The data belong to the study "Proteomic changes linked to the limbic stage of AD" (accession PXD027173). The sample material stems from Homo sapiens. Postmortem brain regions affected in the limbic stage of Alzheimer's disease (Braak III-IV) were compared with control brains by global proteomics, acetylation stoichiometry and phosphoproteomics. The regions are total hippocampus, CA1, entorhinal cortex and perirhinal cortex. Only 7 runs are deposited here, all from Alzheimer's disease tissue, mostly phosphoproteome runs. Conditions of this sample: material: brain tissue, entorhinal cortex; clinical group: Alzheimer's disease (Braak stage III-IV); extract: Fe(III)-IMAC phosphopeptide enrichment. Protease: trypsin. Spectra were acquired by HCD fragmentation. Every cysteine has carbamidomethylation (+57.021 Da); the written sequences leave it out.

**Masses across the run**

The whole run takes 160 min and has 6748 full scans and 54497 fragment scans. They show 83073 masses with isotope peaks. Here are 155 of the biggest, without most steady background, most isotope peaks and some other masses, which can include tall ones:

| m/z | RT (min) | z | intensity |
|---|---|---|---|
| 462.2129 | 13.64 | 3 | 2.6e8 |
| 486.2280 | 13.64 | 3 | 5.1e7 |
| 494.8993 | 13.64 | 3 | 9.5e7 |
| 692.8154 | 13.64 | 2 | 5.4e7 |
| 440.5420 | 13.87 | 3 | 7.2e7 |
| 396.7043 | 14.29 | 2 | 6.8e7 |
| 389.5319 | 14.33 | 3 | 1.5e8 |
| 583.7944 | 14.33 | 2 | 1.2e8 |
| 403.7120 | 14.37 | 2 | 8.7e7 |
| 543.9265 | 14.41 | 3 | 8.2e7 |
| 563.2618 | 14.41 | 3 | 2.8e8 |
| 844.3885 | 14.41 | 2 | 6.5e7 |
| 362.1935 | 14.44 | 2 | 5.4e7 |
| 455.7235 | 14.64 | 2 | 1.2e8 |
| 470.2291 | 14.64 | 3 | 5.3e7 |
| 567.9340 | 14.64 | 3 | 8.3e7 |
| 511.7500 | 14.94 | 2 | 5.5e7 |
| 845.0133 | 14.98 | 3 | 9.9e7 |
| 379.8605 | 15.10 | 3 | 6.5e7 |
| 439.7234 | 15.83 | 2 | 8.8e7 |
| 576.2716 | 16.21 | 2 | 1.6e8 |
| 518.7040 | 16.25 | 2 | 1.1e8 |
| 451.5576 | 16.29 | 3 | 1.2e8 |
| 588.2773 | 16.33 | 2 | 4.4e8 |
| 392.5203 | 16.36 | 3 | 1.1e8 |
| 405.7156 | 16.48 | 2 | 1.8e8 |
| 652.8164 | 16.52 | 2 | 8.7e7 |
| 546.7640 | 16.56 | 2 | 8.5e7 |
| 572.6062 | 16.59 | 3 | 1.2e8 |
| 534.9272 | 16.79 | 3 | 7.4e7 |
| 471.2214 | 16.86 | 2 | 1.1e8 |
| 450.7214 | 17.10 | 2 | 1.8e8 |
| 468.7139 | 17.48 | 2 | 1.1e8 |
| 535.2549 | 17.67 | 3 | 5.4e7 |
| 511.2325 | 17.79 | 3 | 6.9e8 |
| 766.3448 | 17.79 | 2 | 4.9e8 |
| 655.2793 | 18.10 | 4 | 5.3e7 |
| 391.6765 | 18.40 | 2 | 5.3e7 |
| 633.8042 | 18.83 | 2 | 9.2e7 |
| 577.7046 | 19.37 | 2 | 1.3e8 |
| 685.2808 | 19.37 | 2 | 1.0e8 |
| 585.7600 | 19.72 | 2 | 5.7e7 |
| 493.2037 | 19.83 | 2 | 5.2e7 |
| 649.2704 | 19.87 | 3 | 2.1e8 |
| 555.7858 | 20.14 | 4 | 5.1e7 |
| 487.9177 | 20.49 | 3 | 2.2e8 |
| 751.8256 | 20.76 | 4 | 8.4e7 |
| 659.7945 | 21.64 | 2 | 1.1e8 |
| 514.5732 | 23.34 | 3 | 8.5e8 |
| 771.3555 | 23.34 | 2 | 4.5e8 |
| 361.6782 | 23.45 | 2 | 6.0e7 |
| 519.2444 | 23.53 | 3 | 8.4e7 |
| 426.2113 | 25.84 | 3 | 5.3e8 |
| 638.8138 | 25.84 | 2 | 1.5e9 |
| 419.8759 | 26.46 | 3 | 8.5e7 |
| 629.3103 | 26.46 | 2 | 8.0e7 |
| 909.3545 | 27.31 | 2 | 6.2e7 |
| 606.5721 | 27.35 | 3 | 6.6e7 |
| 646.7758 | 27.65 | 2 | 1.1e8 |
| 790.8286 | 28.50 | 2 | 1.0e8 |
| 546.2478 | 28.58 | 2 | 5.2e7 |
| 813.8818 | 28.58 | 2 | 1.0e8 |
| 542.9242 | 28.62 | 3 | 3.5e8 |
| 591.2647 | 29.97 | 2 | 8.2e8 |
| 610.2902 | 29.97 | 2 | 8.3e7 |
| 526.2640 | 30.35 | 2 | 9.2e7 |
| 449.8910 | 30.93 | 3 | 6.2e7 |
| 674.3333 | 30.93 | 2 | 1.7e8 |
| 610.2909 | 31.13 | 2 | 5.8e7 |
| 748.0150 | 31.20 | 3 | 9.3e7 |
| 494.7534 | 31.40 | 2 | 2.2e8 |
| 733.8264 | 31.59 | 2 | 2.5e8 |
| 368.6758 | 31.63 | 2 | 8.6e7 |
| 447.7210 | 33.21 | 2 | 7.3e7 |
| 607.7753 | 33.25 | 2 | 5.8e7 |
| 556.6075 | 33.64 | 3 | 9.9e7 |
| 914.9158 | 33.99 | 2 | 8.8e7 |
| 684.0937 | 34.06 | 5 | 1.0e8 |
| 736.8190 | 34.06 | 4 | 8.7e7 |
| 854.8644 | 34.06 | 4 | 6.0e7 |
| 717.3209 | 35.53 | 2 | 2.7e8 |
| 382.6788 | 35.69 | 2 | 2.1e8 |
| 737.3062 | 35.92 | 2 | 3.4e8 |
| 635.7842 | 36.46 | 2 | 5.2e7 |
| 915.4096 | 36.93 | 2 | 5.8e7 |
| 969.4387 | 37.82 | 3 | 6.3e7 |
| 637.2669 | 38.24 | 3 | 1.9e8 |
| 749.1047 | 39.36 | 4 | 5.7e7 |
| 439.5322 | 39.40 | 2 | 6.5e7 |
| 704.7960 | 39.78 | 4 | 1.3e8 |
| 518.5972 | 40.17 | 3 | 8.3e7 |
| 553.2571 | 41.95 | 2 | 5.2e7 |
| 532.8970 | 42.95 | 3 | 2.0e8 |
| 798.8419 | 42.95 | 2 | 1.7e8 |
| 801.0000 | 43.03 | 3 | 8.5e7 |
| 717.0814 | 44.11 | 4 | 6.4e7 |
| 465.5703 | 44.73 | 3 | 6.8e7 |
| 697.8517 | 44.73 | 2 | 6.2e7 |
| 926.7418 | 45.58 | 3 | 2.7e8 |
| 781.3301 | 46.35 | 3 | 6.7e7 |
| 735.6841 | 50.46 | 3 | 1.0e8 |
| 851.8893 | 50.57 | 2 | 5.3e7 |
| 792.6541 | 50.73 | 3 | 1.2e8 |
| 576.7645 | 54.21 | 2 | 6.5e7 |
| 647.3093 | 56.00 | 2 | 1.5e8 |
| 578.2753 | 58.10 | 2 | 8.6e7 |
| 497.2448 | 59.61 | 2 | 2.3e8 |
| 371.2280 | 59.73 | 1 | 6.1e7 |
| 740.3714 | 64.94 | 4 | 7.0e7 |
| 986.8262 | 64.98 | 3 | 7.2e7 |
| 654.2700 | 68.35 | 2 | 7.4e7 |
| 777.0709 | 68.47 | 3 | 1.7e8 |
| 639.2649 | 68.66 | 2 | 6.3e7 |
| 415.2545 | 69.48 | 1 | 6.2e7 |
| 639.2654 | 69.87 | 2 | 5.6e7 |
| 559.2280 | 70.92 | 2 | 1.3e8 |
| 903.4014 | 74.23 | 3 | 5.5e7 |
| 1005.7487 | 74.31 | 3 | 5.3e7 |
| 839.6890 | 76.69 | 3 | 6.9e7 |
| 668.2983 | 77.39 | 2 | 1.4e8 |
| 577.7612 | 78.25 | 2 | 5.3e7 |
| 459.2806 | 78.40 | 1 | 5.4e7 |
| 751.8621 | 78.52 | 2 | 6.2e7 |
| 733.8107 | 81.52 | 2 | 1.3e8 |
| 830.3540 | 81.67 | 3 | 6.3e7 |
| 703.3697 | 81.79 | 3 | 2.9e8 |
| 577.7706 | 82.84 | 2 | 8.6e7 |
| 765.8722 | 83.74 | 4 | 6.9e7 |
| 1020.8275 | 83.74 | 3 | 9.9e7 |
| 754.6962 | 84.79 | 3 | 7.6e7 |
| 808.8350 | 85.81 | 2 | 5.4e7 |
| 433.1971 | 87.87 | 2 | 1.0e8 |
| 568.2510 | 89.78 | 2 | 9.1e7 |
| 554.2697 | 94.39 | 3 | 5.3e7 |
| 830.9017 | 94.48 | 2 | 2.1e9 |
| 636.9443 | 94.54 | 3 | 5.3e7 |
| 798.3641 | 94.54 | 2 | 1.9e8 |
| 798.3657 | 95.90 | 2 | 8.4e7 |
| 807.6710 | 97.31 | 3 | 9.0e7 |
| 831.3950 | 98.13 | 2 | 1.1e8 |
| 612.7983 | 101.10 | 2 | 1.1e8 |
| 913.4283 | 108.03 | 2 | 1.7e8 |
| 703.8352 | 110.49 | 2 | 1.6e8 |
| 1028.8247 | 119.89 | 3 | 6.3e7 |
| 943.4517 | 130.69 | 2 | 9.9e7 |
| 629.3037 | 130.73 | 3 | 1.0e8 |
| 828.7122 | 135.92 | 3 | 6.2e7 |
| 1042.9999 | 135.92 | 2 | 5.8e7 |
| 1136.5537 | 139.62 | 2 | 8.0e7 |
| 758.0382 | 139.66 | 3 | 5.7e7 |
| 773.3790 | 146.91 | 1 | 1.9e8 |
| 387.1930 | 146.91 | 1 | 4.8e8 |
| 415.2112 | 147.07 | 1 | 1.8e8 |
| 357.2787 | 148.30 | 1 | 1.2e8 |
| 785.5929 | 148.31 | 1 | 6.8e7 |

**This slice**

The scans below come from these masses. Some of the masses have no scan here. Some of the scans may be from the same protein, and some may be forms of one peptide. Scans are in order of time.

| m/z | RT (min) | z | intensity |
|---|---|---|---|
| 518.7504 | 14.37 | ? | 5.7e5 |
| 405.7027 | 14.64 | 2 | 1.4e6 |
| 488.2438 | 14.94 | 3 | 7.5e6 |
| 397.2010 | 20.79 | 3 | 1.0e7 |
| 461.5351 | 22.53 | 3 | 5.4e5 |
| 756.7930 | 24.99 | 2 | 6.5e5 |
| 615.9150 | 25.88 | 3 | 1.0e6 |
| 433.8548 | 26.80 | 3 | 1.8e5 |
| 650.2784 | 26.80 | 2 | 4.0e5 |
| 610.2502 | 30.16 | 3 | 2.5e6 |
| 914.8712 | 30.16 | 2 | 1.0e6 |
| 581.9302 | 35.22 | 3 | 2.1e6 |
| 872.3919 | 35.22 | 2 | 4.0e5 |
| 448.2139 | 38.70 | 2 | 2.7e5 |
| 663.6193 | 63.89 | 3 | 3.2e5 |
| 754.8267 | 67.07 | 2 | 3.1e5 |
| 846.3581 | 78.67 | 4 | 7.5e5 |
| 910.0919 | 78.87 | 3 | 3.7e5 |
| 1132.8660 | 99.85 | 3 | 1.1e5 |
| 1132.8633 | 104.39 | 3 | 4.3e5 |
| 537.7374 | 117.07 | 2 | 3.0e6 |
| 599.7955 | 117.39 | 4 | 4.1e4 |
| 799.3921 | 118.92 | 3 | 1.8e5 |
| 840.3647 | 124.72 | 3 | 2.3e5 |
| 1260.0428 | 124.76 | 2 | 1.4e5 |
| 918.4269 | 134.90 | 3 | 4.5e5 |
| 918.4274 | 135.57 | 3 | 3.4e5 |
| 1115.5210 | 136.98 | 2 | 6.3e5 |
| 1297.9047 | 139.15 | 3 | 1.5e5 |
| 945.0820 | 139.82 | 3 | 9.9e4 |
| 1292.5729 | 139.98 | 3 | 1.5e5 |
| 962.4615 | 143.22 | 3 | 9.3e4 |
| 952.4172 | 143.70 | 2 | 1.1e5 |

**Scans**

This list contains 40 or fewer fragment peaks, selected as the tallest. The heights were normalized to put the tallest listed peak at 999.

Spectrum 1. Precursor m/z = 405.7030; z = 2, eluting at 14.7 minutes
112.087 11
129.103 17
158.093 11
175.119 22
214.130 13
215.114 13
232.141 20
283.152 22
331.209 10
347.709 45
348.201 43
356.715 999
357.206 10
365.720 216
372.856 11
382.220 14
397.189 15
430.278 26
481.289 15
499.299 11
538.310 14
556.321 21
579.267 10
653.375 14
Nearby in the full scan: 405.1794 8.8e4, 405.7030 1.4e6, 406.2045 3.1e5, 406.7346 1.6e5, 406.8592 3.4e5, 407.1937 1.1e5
Ions assigned:
y1 +R 175.119
y2 +G 232.141
y3 +V 331.209
y4 +V 430.278
b2 +RG 214.130
b5 +S(ph)VV 579.267
y1-NH3 158.093
y2-NH3 215.114
y5-H3PO4 499.299
y6-H3PO4 556.321
b3-H3PO4 283.152
b4-H3PO4 382.220
b5-H3PO4 481.289
b6-H3PO4 538.310
p-H3PO4++ 356.715
p-NH3++ 397.189
immonium R-NH3 112.087
Candidates, best first: {"RGS(ph)VVGR": "very high, 99%"}

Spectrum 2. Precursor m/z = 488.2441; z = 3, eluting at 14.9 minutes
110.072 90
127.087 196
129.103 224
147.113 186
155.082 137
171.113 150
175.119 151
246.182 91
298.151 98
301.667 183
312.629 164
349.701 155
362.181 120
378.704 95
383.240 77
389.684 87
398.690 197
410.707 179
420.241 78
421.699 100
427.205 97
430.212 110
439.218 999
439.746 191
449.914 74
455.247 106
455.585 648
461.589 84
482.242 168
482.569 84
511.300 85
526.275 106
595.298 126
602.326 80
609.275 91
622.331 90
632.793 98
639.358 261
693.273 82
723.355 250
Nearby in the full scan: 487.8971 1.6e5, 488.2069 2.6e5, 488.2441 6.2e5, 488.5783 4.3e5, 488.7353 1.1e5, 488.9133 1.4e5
Ions assigned:
y1 +K 147.113
y2 +V 246.182
y3 +H 383.240
y4 +Q 511.300
y5 +Q 639.358
y7++ +SI 420.241
b5++ 312.629
b10++ 609.275
y1-H2O 129.103
y5-NH3 622.331
b5-H3PO4 526.275
b6-H2O 693.273
p-H3PO4+++ 455.585
p-H2O+++ 482.242
p-NH3+++ 482.569
immonium H 110.072
Candidates, best first: {"RKS(ph)GDSIQQHVK": "very high, 99%"}

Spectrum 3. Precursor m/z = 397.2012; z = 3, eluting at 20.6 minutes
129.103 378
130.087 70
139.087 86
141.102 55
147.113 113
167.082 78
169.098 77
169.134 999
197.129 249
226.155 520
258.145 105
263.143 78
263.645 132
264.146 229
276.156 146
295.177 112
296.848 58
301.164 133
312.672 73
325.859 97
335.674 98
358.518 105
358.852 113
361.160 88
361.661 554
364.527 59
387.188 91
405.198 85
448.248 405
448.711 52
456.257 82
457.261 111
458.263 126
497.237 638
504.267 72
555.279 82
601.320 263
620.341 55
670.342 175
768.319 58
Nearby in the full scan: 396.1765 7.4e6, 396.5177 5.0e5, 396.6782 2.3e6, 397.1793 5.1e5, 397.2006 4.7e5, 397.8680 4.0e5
Ions assigned:
y1 +K 147.113
b5 601.320
b5++ 301.164
b7++ +KS(ph) 448.711
y1-H2O 129.103
y1-NH3 130.087
y5-H3PO4 620.341
Candidates, best first: {"LKETEKS(ph)FK": "moderate, 70%", "anything else": "very low, 30%"}

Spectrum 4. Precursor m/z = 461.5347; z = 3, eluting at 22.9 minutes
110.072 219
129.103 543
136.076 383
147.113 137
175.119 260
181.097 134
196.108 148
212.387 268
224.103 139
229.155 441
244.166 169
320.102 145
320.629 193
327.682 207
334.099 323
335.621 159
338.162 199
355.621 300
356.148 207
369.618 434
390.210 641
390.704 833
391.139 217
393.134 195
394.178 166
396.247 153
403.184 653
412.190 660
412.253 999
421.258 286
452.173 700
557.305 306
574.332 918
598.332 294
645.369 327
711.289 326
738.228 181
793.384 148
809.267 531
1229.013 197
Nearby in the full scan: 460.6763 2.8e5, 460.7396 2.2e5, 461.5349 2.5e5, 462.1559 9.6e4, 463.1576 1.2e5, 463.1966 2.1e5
Ions assigned:
y1 +R 175.119
y3 +SQ 390.210
y5 +IA 574.332
y6 +A 645.369
b5++ 334.099
b6 +A 738.228
b6++ 369.618
b7 +A 809.267
y5-NH3 557.305
b6-H3PO4++ 320.629
b7-H3PO4 711.289
b7-H3PO4++ 356.148
immonium H 110.072
Candidates, best first: {"S(ph)M(ox)SHQAAIASQR": "low, 50%", "SM(ox)S(ph)HQAAIASQR": "low, 40%"}

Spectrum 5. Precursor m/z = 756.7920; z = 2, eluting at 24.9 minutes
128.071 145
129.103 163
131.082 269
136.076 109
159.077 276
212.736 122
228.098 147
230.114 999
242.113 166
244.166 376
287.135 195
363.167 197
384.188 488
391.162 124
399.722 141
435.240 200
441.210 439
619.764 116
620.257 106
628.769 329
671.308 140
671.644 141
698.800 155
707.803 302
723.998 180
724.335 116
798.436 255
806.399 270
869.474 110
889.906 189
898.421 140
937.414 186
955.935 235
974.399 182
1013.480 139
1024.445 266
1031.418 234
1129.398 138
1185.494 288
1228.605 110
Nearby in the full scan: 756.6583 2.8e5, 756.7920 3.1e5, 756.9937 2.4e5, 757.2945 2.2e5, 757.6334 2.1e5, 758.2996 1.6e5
Ions assigned:
y2 +PN 230.114
y3 +G 287.135
y4 +P 384.188
y5 +G 441.210
y10 937.414
y11 +S 1024.445
b2 +SA 159.077
b11 1129.398
y13-H3PO4++ 628.769
b3-H3PO4 228.098
b4-H3PO4 391.162
b10-H3PO4 974.399
b11-H3PO4 1031.418
b13-H3PO4 1185.494
a2 131.082
p-H3PO4++ 707.803
immonium Y 136.076
Candidates, best first: {"SAS(ph)YSSGHSQGPGPN": "high, 95%"}

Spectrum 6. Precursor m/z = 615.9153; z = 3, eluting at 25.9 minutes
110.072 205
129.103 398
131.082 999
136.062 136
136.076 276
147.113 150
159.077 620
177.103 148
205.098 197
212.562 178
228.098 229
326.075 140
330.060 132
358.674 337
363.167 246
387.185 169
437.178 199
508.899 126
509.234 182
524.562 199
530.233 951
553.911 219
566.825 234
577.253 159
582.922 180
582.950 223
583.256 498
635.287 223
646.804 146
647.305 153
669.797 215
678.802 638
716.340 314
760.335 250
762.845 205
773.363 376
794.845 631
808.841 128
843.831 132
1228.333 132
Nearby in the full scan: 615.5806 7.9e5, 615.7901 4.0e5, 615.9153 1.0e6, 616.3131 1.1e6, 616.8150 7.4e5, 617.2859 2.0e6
Ions assigned:
y1 +K 147.113
y7 716.340
y7++ 358.674
y8 +G 773.363
y8++ 387.185
y13++ 635.287
y14++ +S 678.802
y15++ +Y 760.335
y16++ +S(ph) 843.831
b2 +SA 159.077
b3 +S(ph) 326.075
y1-H2O 129.103
y12-NH3++ 583.256
y14-CH4SO++ 646.804
y14-H2O++ 669.797
y16-H3PO4++ 794.845
b3-H3PO4 228.098
a2 131.082
p-H3PO4+++ 582.922
immonium H 110.072
immonium Y 136.076
y14-CH4SO++ isotope 647.305
Candidates, best first: {"SAS(ph)YSSGHSQGPGPNM(ox)GK with an M+1 precursor": "high, 85%", "anything else": "very low, 15%"}

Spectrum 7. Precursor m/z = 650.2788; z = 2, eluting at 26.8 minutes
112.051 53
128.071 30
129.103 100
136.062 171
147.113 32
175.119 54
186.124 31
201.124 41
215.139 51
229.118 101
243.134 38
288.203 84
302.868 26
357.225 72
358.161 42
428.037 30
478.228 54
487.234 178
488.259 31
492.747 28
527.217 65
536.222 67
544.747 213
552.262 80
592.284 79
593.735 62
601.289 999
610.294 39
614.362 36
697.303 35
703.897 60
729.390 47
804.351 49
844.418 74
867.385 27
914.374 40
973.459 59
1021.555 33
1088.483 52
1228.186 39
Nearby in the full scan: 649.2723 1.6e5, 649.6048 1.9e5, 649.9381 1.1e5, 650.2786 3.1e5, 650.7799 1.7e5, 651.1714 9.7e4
Ions assigned:
y1 +R 175.119
y2 +L 288.203
y8++ 536.222
y9++ +D 593.735
b2 +ID 229.118
b3 +E 358.161
y3-H3PO4 357.225
y5-H3PO4 614.362
y6-H3PO4 729.390
y7-H3PO4 844.418
y8-H3PO4 973.459
y8-H3PO4++ 487.234
y8-H2O++ 527.217
y9-H3PO4 1088.483
y9-H3PO4++ 544.747
b8-H3PO4 914.374
a2 201.124
p-H3PO4++ 601.289
Candidates, best first: {"IDEDDEKS(ph)LR": "very high, 99%"}

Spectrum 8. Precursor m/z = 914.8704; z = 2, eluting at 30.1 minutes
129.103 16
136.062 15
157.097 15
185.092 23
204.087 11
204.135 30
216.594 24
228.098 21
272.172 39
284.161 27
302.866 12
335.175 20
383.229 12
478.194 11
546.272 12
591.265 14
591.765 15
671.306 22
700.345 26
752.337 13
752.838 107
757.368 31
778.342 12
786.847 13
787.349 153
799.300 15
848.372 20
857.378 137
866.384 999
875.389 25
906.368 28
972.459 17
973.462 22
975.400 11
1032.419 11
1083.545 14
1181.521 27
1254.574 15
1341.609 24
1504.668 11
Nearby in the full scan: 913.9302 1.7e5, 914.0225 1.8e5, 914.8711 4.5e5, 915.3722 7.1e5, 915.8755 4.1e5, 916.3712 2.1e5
Relative to scan 5, this peptide measures about 316.16 Da heavier. Shifted by that mass: scan 5's y2 to 546.272 (y5 here), y4 to 700.345 (y7 here), y5 to 757.368 (y8 here).
Ions assigned:
y2 +GK 204.135
y3 +M 335.175
y5 +PN 546.272
y7 +PG 700.345
y8 +G 757.368
y10 +SQ 972.459
y15++ 752.337
y1-H2O 129.103
y16-H3PO4++ 786.847
b3-H3PO4 228.098
b5-H3PO4 478.194
Candidates, best first: {"SAS(ph)YSSGHSQGPGPNMGK": "moderate, 70%", "S(ph)ASYSSGHSQGPGPNMGK": "very low, 10%", "anything else": "very low, 20%"}

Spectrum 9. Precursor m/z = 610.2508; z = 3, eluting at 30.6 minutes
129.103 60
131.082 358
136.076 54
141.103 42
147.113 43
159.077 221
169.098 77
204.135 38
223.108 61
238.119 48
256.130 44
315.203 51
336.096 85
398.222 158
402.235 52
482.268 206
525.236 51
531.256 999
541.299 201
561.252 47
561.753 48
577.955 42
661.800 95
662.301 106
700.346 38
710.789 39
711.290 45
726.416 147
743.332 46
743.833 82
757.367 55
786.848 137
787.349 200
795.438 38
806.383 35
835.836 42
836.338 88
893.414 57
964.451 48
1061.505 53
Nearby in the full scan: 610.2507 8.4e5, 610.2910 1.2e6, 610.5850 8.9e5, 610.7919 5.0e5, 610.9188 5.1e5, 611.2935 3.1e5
Ions assigned:
y1 +K 147.113
y2 +G 204.135
y7 700.346
y8 +G 757.367
y14++ 710.789
y16++ +SY 835.836
b2 +SA 159.077
y1-H2O 129.103
y14-H3PO4++ 661.800
y15-H3PO4++ 743.332
y16-H3PO4++ 786.848
a2 131.082
immonium Y 136.076
y14-H3PO4++ isotope 662.301
y14++ isotope 711.290
y15-H3PO4++ isotope 743.833
y16-H3PO4++ isotope 787.349
Candidates, best first: {"SASYS(ph)SGHSQGPGPNMGK": "low, 40%", "SASYSSGHS(ph)QGPGPNMGK": "very low, 30%", "SASYSS(ph)GHSQGPGPNMGK": "very low, 20%"}

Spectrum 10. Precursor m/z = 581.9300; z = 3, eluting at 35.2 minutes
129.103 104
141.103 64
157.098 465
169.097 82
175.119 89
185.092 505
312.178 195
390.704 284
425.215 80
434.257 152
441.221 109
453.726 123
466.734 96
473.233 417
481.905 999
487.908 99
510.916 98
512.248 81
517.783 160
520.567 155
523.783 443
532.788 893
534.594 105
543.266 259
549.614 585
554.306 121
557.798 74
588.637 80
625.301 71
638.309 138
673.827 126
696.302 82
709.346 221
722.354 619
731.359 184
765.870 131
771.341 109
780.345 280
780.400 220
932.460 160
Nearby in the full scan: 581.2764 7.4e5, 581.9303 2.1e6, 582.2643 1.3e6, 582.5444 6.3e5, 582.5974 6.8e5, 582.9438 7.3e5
Ions assigned:
y1 +R 175.119
y2 +H 312.178
y3 +E 441.221
y4 +L 554.306
y6 +PE 780.400
y6++ 390.704
y12++ 696.302
y14++ +PA 780.345
y14+++ 520.567
b2 +PS 185.092
y7-H3PO4++ 425.215
y14-H3PO4++ 731.359
y14-H2O++ 771.341
a2 157.098
int PAGSAQ 512.248
Candidates, best first: {"PSPAGSAQTS(ph)PELEHR": "high, 95%"}

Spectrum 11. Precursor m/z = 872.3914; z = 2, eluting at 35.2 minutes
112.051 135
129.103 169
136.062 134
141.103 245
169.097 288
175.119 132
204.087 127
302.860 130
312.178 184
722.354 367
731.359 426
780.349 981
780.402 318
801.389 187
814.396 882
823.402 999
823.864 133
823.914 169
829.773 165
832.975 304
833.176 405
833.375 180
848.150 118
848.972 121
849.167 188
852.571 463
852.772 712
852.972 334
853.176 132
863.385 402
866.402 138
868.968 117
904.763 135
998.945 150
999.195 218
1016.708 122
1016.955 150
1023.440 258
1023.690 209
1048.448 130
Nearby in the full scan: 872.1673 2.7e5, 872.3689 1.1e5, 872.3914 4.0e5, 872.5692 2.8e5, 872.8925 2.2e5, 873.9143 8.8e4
Same neutral mass as scan 10, at another charge and at about the same time. Shared peaks include scan 10's y1, y2, y6 and y14++.
Ions assigned:
y1 +R 175.119
y2 +H 312.178
y6 780.402
y8 +TS(ph) 1048.448
y14++ 780.349
y15++ +S 823.864
y14-H3PO4++ 731.359
b10-H3PO4 866.402
p-H3PO4++ 823.402
p-H2O++ 863.385
Candidates, best first: {"PSPAGSAQTS(ph)PELEHR": "moderate, 80%", "PSPAGSAQT(ph)SPELEHR": "very low, 5%", "anything else": "very low, 15%"}

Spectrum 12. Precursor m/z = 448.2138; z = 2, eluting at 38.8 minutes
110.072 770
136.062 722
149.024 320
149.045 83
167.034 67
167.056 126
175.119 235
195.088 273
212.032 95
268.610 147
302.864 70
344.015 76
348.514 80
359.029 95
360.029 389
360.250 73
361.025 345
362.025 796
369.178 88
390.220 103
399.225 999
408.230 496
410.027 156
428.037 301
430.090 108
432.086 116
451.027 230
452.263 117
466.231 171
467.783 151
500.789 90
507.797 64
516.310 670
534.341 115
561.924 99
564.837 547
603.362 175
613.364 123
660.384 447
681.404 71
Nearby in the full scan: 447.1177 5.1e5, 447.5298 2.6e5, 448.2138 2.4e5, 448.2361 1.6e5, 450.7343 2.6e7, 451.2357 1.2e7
Ions assigned:
y1 +R 175.119
y4 +FLV 534.341
b2 +HG 195.088
y5-H3PO4 603.362
y6-H3PO4 660.384
p-H3PO4++ 399.225
immonium H 110.072
Candidates, best first: {"HGS(ph)FLVR": "very high, 99%"}

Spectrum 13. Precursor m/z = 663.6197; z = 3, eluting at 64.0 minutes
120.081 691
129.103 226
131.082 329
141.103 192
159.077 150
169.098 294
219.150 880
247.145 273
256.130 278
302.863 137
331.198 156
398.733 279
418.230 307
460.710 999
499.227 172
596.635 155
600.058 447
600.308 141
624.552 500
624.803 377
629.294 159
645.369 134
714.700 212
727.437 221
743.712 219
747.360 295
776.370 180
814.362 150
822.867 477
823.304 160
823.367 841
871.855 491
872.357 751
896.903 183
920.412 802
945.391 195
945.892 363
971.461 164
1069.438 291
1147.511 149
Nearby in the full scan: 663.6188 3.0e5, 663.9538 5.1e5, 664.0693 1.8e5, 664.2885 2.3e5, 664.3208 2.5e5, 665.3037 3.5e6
Ions assigned:
y7 823.367
y8 +P 920.412
y8++ 460.710
y15++ 871.855
y16++ +F 945.391
b2 +VF 247.145
b9 1069.438
y15-H3PO4++ 822.867
b9-H3PO4 971.461
a2 219.150
immonium F 120.081
y15++ isotope 872.357
y16++ isotope 945.892
Candidates, best first: {"VFSGRES(ph)PEPGEEEFGR": "high, 85%", "anything else": "very low, 15%"}

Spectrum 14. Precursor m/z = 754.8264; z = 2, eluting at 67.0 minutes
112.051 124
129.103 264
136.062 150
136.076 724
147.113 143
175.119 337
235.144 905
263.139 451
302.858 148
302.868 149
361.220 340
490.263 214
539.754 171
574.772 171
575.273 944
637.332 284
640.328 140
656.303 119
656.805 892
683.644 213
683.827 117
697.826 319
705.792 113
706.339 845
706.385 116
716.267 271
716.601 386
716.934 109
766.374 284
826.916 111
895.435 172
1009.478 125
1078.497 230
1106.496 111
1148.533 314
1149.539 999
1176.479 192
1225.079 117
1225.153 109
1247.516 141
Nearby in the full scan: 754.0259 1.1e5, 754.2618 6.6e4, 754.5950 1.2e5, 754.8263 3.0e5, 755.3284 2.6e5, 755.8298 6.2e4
Ions assigned:
y1 +R 175.119
y3 +SV 361.220
y4 +E 490.263
y5 +F 637.332
y6 +E 766.374
b2 +VY 263.139
y10-H3PO4 1148.533
y10-H3PO4++ 574.772
y11-H3PO4++ 656.303
a2 235.144
immonium Y 136.076
Candidates, best first: {"VYAS(ph)NQEFESVR": "very high, 99%"}

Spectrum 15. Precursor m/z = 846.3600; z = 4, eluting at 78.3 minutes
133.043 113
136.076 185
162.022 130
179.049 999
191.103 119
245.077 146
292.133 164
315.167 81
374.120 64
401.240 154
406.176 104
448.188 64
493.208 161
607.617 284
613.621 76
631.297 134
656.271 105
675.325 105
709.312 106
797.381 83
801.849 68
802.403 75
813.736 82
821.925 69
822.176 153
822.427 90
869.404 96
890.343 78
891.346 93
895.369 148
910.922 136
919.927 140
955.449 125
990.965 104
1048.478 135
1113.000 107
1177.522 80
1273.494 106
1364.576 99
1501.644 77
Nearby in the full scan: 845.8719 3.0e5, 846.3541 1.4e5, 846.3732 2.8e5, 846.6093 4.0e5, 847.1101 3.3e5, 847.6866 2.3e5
Ions assigned:
y1 +C 179.049
y2 +L 292.133
y4 +GG 406.176
y5 +S 493.208
y6 +Y 656.271
b16++ 869.404
b17++ +T 919.927
b17+++ 613.621
b18++ +A 955.449
b19++ +A 990.965
b20++ +D 1048.478
b21++ +E 1113.000
b22++ +E 1177.522
b6-H3PO4 675.325
b17-H2O++ 910.922
int DE 245.077
int ATAA 315.167
int DEE 374.120
immonium C(cam) 133.043
immonium Y 136.076
Candidates, best first: {"KKS(ph)PAT(ph)PQAKPDGVTATAADEEEDEYSGGLC": "moderate, 80%", "KKS(ph)PATPQAKPDGVT(ph)ATAADEEEDEYSGGLC": "very low, 5%", "anything else": "very low, 15%"}

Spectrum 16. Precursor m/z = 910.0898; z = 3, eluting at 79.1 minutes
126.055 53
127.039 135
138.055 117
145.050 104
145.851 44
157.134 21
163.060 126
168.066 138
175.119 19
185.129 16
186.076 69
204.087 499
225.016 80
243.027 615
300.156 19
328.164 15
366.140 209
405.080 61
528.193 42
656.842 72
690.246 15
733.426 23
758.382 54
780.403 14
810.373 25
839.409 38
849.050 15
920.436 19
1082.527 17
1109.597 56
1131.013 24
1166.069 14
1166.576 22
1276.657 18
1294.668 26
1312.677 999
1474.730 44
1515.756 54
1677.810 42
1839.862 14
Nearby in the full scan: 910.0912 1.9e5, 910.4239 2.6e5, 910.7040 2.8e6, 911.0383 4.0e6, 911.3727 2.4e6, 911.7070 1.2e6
Ions assigned:
y1 +R 175.119
y6 780.403
y20++ 1131.013
y22+++ +PA 810.373
b2 +AL 185.129
b3 +D 300.156
y22-H3PO4++ 1166.069
a2 157.134
y22-H3PO4++ isotope 1166.576
Candidates, best first: {"ALDPAPLARPS(ph)PAGSAQTS(ph)PELEHR": "very low, 30%", "ALDPAPLARPSPAGS(ph)AQTS(ph)PELEHR": "very low, 10%", "ALDPAPLARPS(ph)PAGS(ph)AQTSPELEHR": "very low, 5%", "ALDPAPLARPSPAGSAQT(ph)S(ph)PELEHR": "very low, 5%", "anything else": "low, 50%"}

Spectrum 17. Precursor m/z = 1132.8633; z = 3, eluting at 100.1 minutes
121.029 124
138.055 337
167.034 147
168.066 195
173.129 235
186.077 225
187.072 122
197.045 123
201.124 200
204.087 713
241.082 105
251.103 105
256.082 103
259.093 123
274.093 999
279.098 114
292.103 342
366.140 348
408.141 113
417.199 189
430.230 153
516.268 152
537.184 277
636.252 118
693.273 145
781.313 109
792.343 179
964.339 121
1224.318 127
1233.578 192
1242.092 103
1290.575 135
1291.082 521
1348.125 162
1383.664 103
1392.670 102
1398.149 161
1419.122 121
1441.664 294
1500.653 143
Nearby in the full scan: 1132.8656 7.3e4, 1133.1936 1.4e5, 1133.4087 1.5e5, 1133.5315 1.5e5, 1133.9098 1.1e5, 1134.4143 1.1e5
Ions assigned:
y4 430.230
y7 +PSS(ph) 781.313
y25++ 1290.575
b2 +TV 201.124
b4 +TD 417.199
b5 +V 516.268
a2 173.129
Candidates, best first: {"TVTDVSTIDGNAAELVSGRPVSDTTEPSS(ph)PEGK": "low, 45%", "TVTDVSTIDGNAAELVSGRPVSDTTEPS(ph)SPEGK": "very low, 15%", "anything else": "low, 40%"}

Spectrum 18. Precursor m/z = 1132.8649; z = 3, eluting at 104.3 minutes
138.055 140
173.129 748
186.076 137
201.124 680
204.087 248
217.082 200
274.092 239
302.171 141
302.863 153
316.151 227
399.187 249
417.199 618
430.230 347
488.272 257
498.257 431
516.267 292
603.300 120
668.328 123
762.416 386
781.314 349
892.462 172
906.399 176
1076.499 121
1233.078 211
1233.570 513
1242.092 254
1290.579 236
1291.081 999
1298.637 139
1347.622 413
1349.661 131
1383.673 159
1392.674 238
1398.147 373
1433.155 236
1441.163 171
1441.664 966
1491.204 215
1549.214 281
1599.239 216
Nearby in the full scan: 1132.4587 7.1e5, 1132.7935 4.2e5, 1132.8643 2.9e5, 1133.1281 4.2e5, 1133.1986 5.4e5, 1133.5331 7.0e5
Ions assigned:
y4 430.230
y7 +PSS(ph) 781.314
y20++ 1076.499
y25++ 1290.579
y28++ +STI 1441.163
b2 +TV 201.124
b3 +T 302.171
b4 +D 417.199
b5 +V 516.267
b6 +S 603.300
y3-NH3 316.151
b4-H2O 399.187
b5-H2O 498.257
a2 173.129
a5 488.272
int TD 217.082
Candidates, best first: {"TVTDVSTIDGNAAELVSGRPVSDTTEPSS(ph)PEGK": "moderate, 65%", "TVTDVSTIDGNAAELVSGRPVSDTTEPS(ph)SPEGK": "very low, 25%"}

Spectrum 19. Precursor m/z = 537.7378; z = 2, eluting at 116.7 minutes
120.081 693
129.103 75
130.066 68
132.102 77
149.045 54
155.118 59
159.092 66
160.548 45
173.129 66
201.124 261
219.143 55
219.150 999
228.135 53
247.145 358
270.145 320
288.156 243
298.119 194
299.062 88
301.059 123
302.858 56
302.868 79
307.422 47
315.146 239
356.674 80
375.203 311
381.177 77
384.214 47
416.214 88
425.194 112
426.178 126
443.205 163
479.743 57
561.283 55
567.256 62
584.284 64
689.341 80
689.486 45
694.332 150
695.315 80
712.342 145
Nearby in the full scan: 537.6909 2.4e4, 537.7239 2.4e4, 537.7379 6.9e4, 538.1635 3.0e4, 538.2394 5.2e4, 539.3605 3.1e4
Ions assigned:
y1 +I 132.102
b2 +FV 247.145
b3 +Q 375.203
b4 +W 561.283
b5 +Q 689.341
y2-H3PO4 201.124
y3-H3PO4 288.156
y4-H3PO4 416.214
a2 219.150
int VQ 228.135
int QW 315.146
int QWQ 443.205
immonium F 120.081
immonium W 159.092
Candidates, best first: {"FVQWQSS(ph)I": "low, 60%", "FVQWQS(ph)SI": "low, 40%"}

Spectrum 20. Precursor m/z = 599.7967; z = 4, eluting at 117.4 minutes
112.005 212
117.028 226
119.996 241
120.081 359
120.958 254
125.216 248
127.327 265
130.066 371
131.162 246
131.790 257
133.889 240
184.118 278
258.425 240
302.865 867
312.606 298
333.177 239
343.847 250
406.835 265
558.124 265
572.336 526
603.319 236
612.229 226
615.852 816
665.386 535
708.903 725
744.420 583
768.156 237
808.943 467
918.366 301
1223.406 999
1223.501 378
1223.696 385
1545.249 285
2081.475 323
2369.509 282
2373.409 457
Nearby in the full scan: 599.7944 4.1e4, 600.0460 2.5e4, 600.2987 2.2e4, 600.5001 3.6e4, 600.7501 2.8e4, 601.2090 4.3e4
Ions assigned:
y10++ 572.336
y11++ +S 615.852
y12++ +V 665.386
y13++ +S 708.903
y14++ +A 744.420
y15++ +E 808.943
immonium F 120.081
Candidates, best first: {"TSS(ph)PAQGAEASVSALRPDLGFVR": "low, 50%", "TS(ph)SPAQGAEASVSALRPDLGFVR": "very low, 25%", "T(ph)SSPAQGAEASVSALRPDLGFVR": "very low, 10%"}

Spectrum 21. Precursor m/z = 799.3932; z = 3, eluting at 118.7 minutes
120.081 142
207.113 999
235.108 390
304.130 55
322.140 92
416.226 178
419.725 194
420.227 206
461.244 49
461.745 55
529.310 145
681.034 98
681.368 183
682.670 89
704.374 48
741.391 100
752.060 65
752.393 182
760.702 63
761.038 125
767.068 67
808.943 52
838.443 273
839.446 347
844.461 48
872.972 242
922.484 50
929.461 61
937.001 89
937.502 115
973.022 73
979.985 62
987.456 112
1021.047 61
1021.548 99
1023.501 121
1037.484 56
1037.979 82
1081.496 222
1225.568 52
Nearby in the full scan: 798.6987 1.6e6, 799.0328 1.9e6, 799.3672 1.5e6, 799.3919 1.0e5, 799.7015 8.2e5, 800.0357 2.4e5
Ions assigned:
y15++ 808.943
y16++ +A 844.461
y17++ +G 872.972
y18++ +Q 937.001
y20++ +PA 1021.047
y20+++ 681.034
immonium F 120.081
y20+++ isotope 681.368
y18++ isotope 937.502
y20++ isotope 1021.548
Candidates, best first: {"TSS(ph)PAQGAEASVSALRPDLGFVR": "low, 40%", "TS(ph)SPAQGAEASVSALRPDLGFVR": "very low, 10%", "T(ph)SSPAQGAEASVSALRPDLGFVR": "very low, 10%", "anything else": "low, 40%"}

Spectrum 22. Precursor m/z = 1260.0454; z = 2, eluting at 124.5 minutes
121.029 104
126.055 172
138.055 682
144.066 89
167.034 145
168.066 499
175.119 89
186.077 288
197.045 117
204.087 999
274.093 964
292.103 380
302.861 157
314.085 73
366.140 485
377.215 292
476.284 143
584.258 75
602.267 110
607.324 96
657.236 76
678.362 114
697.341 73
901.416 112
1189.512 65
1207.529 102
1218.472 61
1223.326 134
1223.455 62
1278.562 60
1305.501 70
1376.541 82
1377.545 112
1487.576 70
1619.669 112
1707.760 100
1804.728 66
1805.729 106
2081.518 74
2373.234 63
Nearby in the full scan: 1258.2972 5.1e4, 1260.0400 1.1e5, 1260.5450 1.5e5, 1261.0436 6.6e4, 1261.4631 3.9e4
Ions assigned:
y1 +R 175.119
y3 +TT 377.215
y4 +V 476.284
y5 +M 607.324
y6 +A 678.362
y10 1218.472
y11 +S 1305.501
y12 +A 1376.541
y16 1804.728
b5 602.267
b8 +LGE 901.416
y11-H3PO4 1207.529
y12-H3PO4 1278.562
y13-H2O 1487.576
b5-H2O 584.258
b6-H2O 697.341
y12 isotope 1377.545
y16 isotope 1805.729
Candidates, best first: {"ELTEELGELEASS(ph)DEEAMVTTR": "high, 95%", "ELTEELGELEAS(ph)SDEEAMVTTR": "very low, 5%"}

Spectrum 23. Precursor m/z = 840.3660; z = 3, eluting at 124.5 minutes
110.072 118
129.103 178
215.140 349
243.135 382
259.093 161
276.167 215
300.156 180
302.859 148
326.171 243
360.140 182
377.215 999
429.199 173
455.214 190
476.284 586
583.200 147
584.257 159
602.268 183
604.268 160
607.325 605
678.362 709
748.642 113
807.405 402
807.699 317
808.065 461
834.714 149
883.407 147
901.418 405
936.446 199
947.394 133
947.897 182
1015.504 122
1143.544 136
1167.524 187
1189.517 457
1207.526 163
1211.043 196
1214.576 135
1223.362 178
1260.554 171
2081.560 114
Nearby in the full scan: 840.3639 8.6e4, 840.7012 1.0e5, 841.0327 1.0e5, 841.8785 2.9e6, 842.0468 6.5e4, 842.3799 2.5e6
Same neutral mass as scan 22, at another charge and at about the same time. The peaks in common include that scan's b5, b8, y3, y4, y5 and y6.
Ions assigned:
y2 +TR 276.167
y3 +T 377.215
y4 +V 476.284
y5 +M 607.325
y6 +A 678.362
y7 +E 807.405
y8 +E 936.446
b2 +EL 243.135
b5 +TEE 602.268
b8 +LGE 901.418
b10 +LE 1143.544
b11 +A 1214.576
y11-H3PO4 1207.526
y11-H3PO4++ 604.268
b3-H2O 326.171
b4-H2O 455.214
b5-H2O 584.257
b8-H2O 883.407
a2 215.140
p-H3PO4+++ 807.699
int EE 259.093
int ELG 300.156
int TEE 360.140
int EELG 429.199
Candidates, best first: {"ELTEELGELEASS(ph)DEEAMVTTR": "high, 85%", "ELTEELGELEAS(ph)SDEEAMVTTR": "very low, 15%"}

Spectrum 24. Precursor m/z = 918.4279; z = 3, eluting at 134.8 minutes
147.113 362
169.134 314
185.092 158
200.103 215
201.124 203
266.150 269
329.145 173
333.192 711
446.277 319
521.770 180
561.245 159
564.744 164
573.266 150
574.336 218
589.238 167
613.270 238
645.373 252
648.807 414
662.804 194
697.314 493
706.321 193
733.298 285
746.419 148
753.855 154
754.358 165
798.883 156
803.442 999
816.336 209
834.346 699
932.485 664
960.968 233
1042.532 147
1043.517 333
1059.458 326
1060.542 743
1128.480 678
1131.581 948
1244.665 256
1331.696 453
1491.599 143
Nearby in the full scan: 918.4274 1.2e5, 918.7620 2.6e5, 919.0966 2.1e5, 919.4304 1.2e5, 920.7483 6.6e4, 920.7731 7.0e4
Ions assigned:
y1 +K 147.113
y2 +W 333.192
y3 +I 446.277
y4 +Q 574.336
y5 +A 645.373
y6 +T 746.419
y7 +G 803.442
y8 +E 932.485
y9 +Q 1060.542
y10 +A 1131.581
y11 +L 1244.665
y12 +S 1331.696
b2 +SP 185.092
b4 +SG 329.145
b6 +PF 573.266
b7 +C 733.298
b8 +T 834.346
b10 +PQ 1059.458
y9-H2O 1042.532
y9-NH3 1043.517
y9-H2O++ 521.770
b8-H2O 816.336
b11-H3PO4 1128.480
b14-H2O 1491.599
int AQ 200.103
int SL 201.124
int PQS(ph)PV 589.238
Candidates, best first: {"SPSGPFCTPQS(ph)PVSLAQEGTAQIWK": "very high, 98%"}

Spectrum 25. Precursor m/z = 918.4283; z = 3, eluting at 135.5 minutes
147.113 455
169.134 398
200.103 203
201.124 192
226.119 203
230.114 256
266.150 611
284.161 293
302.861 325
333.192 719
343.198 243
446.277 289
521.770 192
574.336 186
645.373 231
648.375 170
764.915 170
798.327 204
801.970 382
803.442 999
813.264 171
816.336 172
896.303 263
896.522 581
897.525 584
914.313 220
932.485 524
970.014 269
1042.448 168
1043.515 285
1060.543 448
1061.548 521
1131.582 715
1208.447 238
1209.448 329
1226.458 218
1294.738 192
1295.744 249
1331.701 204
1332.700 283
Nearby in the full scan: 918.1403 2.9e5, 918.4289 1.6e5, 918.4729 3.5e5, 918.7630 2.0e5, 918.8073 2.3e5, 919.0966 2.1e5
Same precursor as scan 24. A modification may sit on another residue here, which would move the fragments between the two sites. Shared peaks include scan 24's y3, y4, y5, y7, y8, y9, y10 and y12.
Ions assigned:
y1 +K 147.113
y2 +W 333.192
y3 +I 446.277
y4 +Q 574.336
y5 +A 645.373
y7 +GT 803.442
y8 +E 932.485
y9 +Q 1060.543
y10 +A 1131.582
y12 +SL 1331.701
b7 813.264
b8 +T 914.313
b11 +PQS 1226.458
y9-NH3 1043.515
y9-H2O++ 521.770
b8-H3PO4 816.336
b8-H2O 896.303
b11-H2O 1208.447
int AQ 200.103
int SL 201.124
int PQ 226.119
int GTA 230.114
int SPV-H2O 266.150
int SPV 284.161
y9 isotope 1061.548
b11-H2O isotope 1209.448
y12 isotope 1332.700
Candidates, best first: {"S(ph)PSGPFCTPQSPVSLAQEGTAQIWK": "high, 85%", "SPS(ph)GPFCTPQSPVSLAQEGTAQIWK": "very low, 10%"}

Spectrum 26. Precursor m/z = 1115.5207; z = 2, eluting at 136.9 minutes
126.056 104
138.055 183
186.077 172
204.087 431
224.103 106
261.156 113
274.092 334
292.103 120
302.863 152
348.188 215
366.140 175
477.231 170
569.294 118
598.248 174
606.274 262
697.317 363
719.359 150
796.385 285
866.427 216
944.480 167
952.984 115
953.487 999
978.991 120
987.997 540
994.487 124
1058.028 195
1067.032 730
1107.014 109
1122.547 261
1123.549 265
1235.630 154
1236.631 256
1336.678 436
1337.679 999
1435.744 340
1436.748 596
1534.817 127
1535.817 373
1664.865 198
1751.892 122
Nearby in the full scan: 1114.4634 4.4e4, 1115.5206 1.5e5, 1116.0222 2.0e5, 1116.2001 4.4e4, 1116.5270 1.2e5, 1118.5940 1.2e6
Ions assigned:
y2 +NK 261.156
y3 +S 348.188
y4 +E 477.231
y5 +E 606.274
y6 +L 719.359
y7 +F 866.427
y8 +Q 994.487
y9 +Q 1122.547
y10 +L 1235.630
y11 +T 1336.678
y12 +V 1435.744
y13 +V 1534.817
y17++ 952.984
y17-NH3++ 944.480
b7-H3PO4 598.248
b8-H3PO4 697.317
b9-H3PO4 796.385
p-NH3++ 1107.014
int PGSEVV 569.294
y9 isotope 1123.549
Candidates, best first: {"TGS(ph)PGSEVVTLQQFLEESNK": "low, 60%", "T(ph)GSPGSEVVTLQQFLEESNK": "very low, 35%"}

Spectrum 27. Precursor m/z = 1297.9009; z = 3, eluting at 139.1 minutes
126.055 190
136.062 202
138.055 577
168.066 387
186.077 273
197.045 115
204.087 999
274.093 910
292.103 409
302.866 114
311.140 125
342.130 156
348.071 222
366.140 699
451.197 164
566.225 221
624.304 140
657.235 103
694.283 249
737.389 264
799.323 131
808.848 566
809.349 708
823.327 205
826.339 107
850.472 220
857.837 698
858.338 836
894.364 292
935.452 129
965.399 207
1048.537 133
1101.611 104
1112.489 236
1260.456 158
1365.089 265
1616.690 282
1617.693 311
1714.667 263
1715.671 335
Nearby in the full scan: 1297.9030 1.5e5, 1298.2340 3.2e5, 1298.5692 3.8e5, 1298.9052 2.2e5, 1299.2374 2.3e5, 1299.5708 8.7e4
Ions assigned:
y3 +EM(ox)R 451.197
y4 +D 566.225
y5 +Q 694.283
y6 +E 823.327
y7 +A 894.364
y8 +A 965.399
y10 +S(ph)Q 1260.456
y14 1714.667
y14++ 857.837
b2 +YF 311.140
b5 +LAE 624.304
b6 +L 737.389
b7 +L 850.472
y14-H3PO4 1616.690
y14-H3PO4++ 808.848
b9-H2O 1048.537
int PED 342.130
y14-H3PO4++ isotope 809.349
y14++ isotope 858.338
y14-H3PO4 isotope 1617.693
y14 isotope 1715.671
Candidates, best first: {"YFLAELLSEPNQTENDALEPEDLS(ph)QAAEQDEM(ox)R": "high, 90%"}

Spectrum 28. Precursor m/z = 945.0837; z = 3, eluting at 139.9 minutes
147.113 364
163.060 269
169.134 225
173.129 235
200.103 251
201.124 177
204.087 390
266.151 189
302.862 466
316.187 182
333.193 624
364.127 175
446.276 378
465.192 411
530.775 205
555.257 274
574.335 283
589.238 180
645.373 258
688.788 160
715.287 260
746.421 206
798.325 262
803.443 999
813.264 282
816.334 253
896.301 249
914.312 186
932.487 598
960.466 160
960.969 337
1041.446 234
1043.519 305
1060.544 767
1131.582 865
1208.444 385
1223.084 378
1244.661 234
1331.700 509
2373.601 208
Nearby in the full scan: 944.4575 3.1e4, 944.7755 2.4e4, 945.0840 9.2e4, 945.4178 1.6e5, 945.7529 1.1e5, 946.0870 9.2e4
Against scan 25, this peptide measures about 79.97 Da heavier. The peaks in common include scan 25's y3, y4, y5, y7, y8, y9, y10 and y12.
Ions assigned:
y1 +K 147.113
y2 +W 333.193
y3 +I 446.276
y4 +Q 574.335
y5 +A 645.373
y6 +T 746.421
y7 +G 803.443
y8 +E 932.487
y9 +Q 1060.544
y9++ 530.775
y10 +A 1131.582
y11 +L 1244.661
y12 +S 1331.700
y17++ 960.466
b7 813.264
b8 +T 914.312
y9-NH3 1043.519
b6-H3PO4 555.257
b7-H3PO4 715.287
b8-H3PO4 816.334
b8-H2O 896.301
b10-H3PO4 1041.446
b11-H3PO4 1208.444
int SL-CO 173.129
int AQ 200.103
int SL 201.124
int S(ph)PV 364.127
int PQS(ph)PV 589.238
y17++ isotope 960.969
Candidates, best first: {"S(ph)PSGPFCTPQS(ph)PVSLAQEGTAQIWK": "high, 85%", "SPS(ph)GPFCTPQS(ph)PVSLAQEGTAQIWK": "very low, 10%"}

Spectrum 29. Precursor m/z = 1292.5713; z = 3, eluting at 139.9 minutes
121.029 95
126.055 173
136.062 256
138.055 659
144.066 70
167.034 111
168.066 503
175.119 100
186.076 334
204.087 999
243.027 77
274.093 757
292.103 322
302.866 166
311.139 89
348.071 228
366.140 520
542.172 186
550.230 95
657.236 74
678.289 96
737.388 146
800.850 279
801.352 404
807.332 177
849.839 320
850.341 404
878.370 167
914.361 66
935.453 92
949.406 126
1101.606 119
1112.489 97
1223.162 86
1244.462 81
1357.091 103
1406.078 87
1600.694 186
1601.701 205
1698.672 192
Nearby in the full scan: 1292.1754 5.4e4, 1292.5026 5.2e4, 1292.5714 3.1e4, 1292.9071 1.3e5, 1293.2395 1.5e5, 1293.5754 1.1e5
Against scan 27, this peptide measures about 15.99 Da lighter. Recurring here: scan 27's b2 and b6. Moved by the same mass: scan 27's y4 to 550.230, y5 to 678.289, y6 to 807.332, y7 to 878.370, y8 to 949.406.
Ions assigned:
y1 +R 175.119
y4 +DEM 550.230
y5 +Q 678.289
y6 +E 807.332
y7 +A 878.370
y8 +A 949.406
y10 +S(ph)Q 1244.462
y14 1698.672
y14++ 849.839
y15++ +E 914.361
b2 +YF 311.139
b6 737.388
y14-H3PO4 1600.694
y14-H3PO4++ 800.850
y14-H3PO4++ isotope 801.352
y14++ isotope 850.341
y14-H3PO4 isotope 1601.701
Candidates, best first: {"YFLAELLSEPNQTENDALEPEDLS(ph)QAAEQDEMR": "high, 90%"}

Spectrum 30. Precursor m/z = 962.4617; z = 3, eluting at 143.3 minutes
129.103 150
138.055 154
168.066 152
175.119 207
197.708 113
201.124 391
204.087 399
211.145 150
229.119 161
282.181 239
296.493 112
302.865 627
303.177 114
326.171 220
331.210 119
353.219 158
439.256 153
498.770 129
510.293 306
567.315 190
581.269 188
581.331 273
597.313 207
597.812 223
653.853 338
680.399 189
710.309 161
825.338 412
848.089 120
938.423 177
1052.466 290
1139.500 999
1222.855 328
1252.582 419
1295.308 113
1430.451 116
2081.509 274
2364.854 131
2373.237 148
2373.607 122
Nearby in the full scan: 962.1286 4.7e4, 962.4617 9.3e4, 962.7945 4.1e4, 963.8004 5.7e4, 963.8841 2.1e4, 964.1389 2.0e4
Ions assigned:
y1 +R 175.119
y2 +Q 303.177
y4 +DY 581.269
y5 +E 710.309
y6 +D 825.338
y7 +L 938.423
y8 +N 1052.466
y9 +S 1139.500
y10 +L 1252.582
b2 +DL 229.119
b3 +P 326.171
b4 +L 439.256
b5 +A 510.293
b6 +A 581.331
b7 +V 680.399
a2 201.124
int LP 211.145
int PLA 282.181
int PLAA 353.219
int PLAAVD 567.315
Candidates, best first: {"DLPLAAVDLSTAGS(ph)QLLSNLDEDYQR with an M+1 precursor": "low, 40%", "DLPLAAVDLS(ph)TAGSQLLSNLDEDYQR with an M+1 precursor": "very low, 35%", "DLPLAAVDLST(ph)AGSQLLSNLDEDYQR with an M+1 precursor": "very low, 20%"}

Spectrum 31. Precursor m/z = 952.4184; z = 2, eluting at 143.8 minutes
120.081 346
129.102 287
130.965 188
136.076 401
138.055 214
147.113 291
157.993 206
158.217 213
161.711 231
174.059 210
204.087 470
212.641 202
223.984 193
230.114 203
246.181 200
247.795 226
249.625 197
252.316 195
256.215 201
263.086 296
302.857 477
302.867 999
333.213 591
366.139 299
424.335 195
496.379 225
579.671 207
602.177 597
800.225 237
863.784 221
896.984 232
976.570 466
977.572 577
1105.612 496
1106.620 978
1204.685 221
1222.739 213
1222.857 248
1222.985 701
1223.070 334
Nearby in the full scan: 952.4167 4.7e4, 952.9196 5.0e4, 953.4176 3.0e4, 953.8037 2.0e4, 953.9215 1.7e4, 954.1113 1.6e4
Ions assigned:
y1 +K 147.113
y2 +V 246.181
y3 +S 333.213
y10 976.570
y11 +E 1105.612
y12 +V 1204.685
b1 +(ac)-M 174.059
y1-H2O 129.102
b5-H3PO4 602.177
Candidates, best first: {"(ac)-MDDS(ph)EVESTASILASVK": "high, 90%"}

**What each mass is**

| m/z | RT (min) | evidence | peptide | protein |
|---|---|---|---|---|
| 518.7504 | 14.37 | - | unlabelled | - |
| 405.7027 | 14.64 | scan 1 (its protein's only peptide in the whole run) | RGS(ph)VVGR | SNX33 (rests on one peptide) |
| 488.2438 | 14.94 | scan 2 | RKS(ph)GDSIQQHVK | PDE8B |
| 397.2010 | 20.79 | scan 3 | LKETEKS(ph)FK (uncertain) | PALM2AKAP2 (or a close relative), if the peptide is right |
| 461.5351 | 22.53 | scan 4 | S(ph)M(ox)SHQAAIASQR (site uncertain) | VPS26B |
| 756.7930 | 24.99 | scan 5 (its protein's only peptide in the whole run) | SAS(ph)YSSGHSQGPGPN | APLNR (rests on one peptide) |
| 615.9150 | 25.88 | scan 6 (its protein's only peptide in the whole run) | SAS(ph)YSSGHSQGPGPNM(ox)GK with an M+1 precursor | APLNR (rests on one peptide) |
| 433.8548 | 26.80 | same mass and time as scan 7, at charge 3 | IDEDDEKS(ph)LR | PALM2AKAP2 (or a close relative) |
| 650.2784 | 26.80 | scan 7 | IDEDDEKS(ph)LR | PALM2AKAP2 (or a close relative) |
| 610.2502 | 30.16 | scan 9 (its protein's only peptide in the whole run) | SASYS(ph)SGHSQGPGPNMGK (site uncertain) | APLNR (rests on one peptide) |
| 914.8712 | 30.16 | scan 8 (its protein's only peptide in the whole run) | SAS(ph)YSSGHSQGPGPNMGK (site uncertain) | APLNR (rests on one peptide) |
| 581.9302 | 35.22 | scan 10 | PSPAGSAQTS(ph)PELEHR | TMEM266 |
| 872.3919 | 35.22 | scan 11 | PSPAGSAQTS(ph)PELEHR (site uncertain) | TMEM266 |
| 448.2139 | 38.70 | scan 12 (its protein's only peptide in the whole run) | HGS(ph)FLVR | PTPN11 (rests on one peptide) |
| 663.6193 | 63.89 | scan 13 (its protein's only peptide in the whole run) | VFSGRES(ph)PEPGEEEFGR | MOAP1 (rests on one peptide) |
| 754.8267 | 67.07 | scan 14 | VYAS(ph)NQEFESVR | USP47 |
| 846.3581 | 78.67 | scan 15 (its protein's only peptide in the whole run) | KKS(ph)PAT(ph)PQAKPDGVTATAADEEEDEYSGGLC (site uncertain) | NAPG (rests on one peptide) |
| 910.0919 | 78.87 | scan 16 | ALDPAPLARPS(ph)PAGSAQTS(ph)PELEHR (only a guess) | TMEM266, if the peptide is right |
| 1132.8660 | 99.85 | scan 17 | TVTDVSTIDGNAAELVSGRPVSDTTEPSS(ph)PEGK (only a guess) | PALM2AKAP2 (or a close relative), if the peptide is right |
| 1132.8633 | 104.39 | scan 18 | TVTDVSTIDGNAAELVSGRPVSDTTEPSS(ph)PEGK (site uncertain) | PALM2AKAP2 (or a close relative) |
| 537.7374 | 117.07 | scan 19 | FVQWQSS(ph)I (site uncertain) | TTYH1 |
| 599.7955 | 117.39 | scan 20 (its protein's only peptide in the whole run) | TSS(ph)PAQGAEASVSALRPDLGFVR (site uncertain) | PLLP (rests on one peptide) |
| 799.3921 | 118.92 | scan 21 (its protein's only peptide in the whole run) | TSS(ph)PAQGAEASVSALRPDLGFVR (only a guess) | PLLP, if the peptide is right (rests on one peptide) |
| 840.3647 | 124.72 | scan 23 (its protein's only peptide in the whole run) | ELTEELGELEASS(ph)DEEAMVTTR (site uncertain) | ANK2 (rests on one peptide) |
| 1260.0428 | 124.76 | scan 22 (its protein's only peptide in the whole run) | ELTEELGELEASS(ph)DEEAMVTTR (site uncertain) | ANK2 (rests on one peptide) |
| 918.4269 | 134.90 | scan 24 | SPSGPFCTPQS(ph)PVSLAQEGTAQIWK | RGS12 |
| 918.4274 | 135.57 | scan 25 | S(ph)PSGPFCTPQSPVSLAQEGTAQIWK (site uncertain) | RGS12 |
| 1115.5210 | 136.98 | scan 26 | TGS(ph)PGSEVVTLQQFLEESNK (site uncertain) | CCDC88A |
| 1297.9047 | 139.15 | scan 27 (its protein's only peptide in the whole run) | YFLAELLSEPNQTENDALEPEDLS(ph)QAAEQDEM(ox)R | SST (rests on one peptide) |
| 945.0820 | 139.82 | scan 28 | S(ph)PSGPFCTPQS(ph)PVSLAQEGTAQIWK (site uncertain) | RGS12 |
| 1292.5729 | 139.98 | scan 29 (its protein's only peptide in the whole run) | YFLAELLSEPNQTENDALEPEDLS(ph)QAAEQDEMR | SST (rests on one peptide) |
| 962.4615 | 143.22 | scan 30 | DLPLAAVDLSTAGS(ph)QLLSNLDEDYQR with an M+1 precursor (site uncertain) | TMEM266 |
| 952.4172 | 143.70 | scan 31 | (ac)-MDDS(ph)EVESTASILASVK | CTNND1 |

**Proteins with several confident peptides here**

- Scans 5, 6, 8 and 9: 2 peptides of Apelin receptor (APLNR, P35414). These scans cover residues 343-360 of its 380 residues.
- Scans 7 and 18: 2 peptides of Isoform 6 of PALM2-AKAP2 fusion protein (PALM2AKAP2, Q9Y2D5-8). These scans cover residues 343-352 and 355-387 of its 411 residues. Each could also come from a close relative. Scans 3 and 17 may belong here too.
- Scans 10, 11 and 30: 2 peptides of Transmembrane protein 266 (TMEM266, Q2M3C6). These scans cover residues 41-66 and 458-473 of its 523 residues. Scan 16 may belong here too.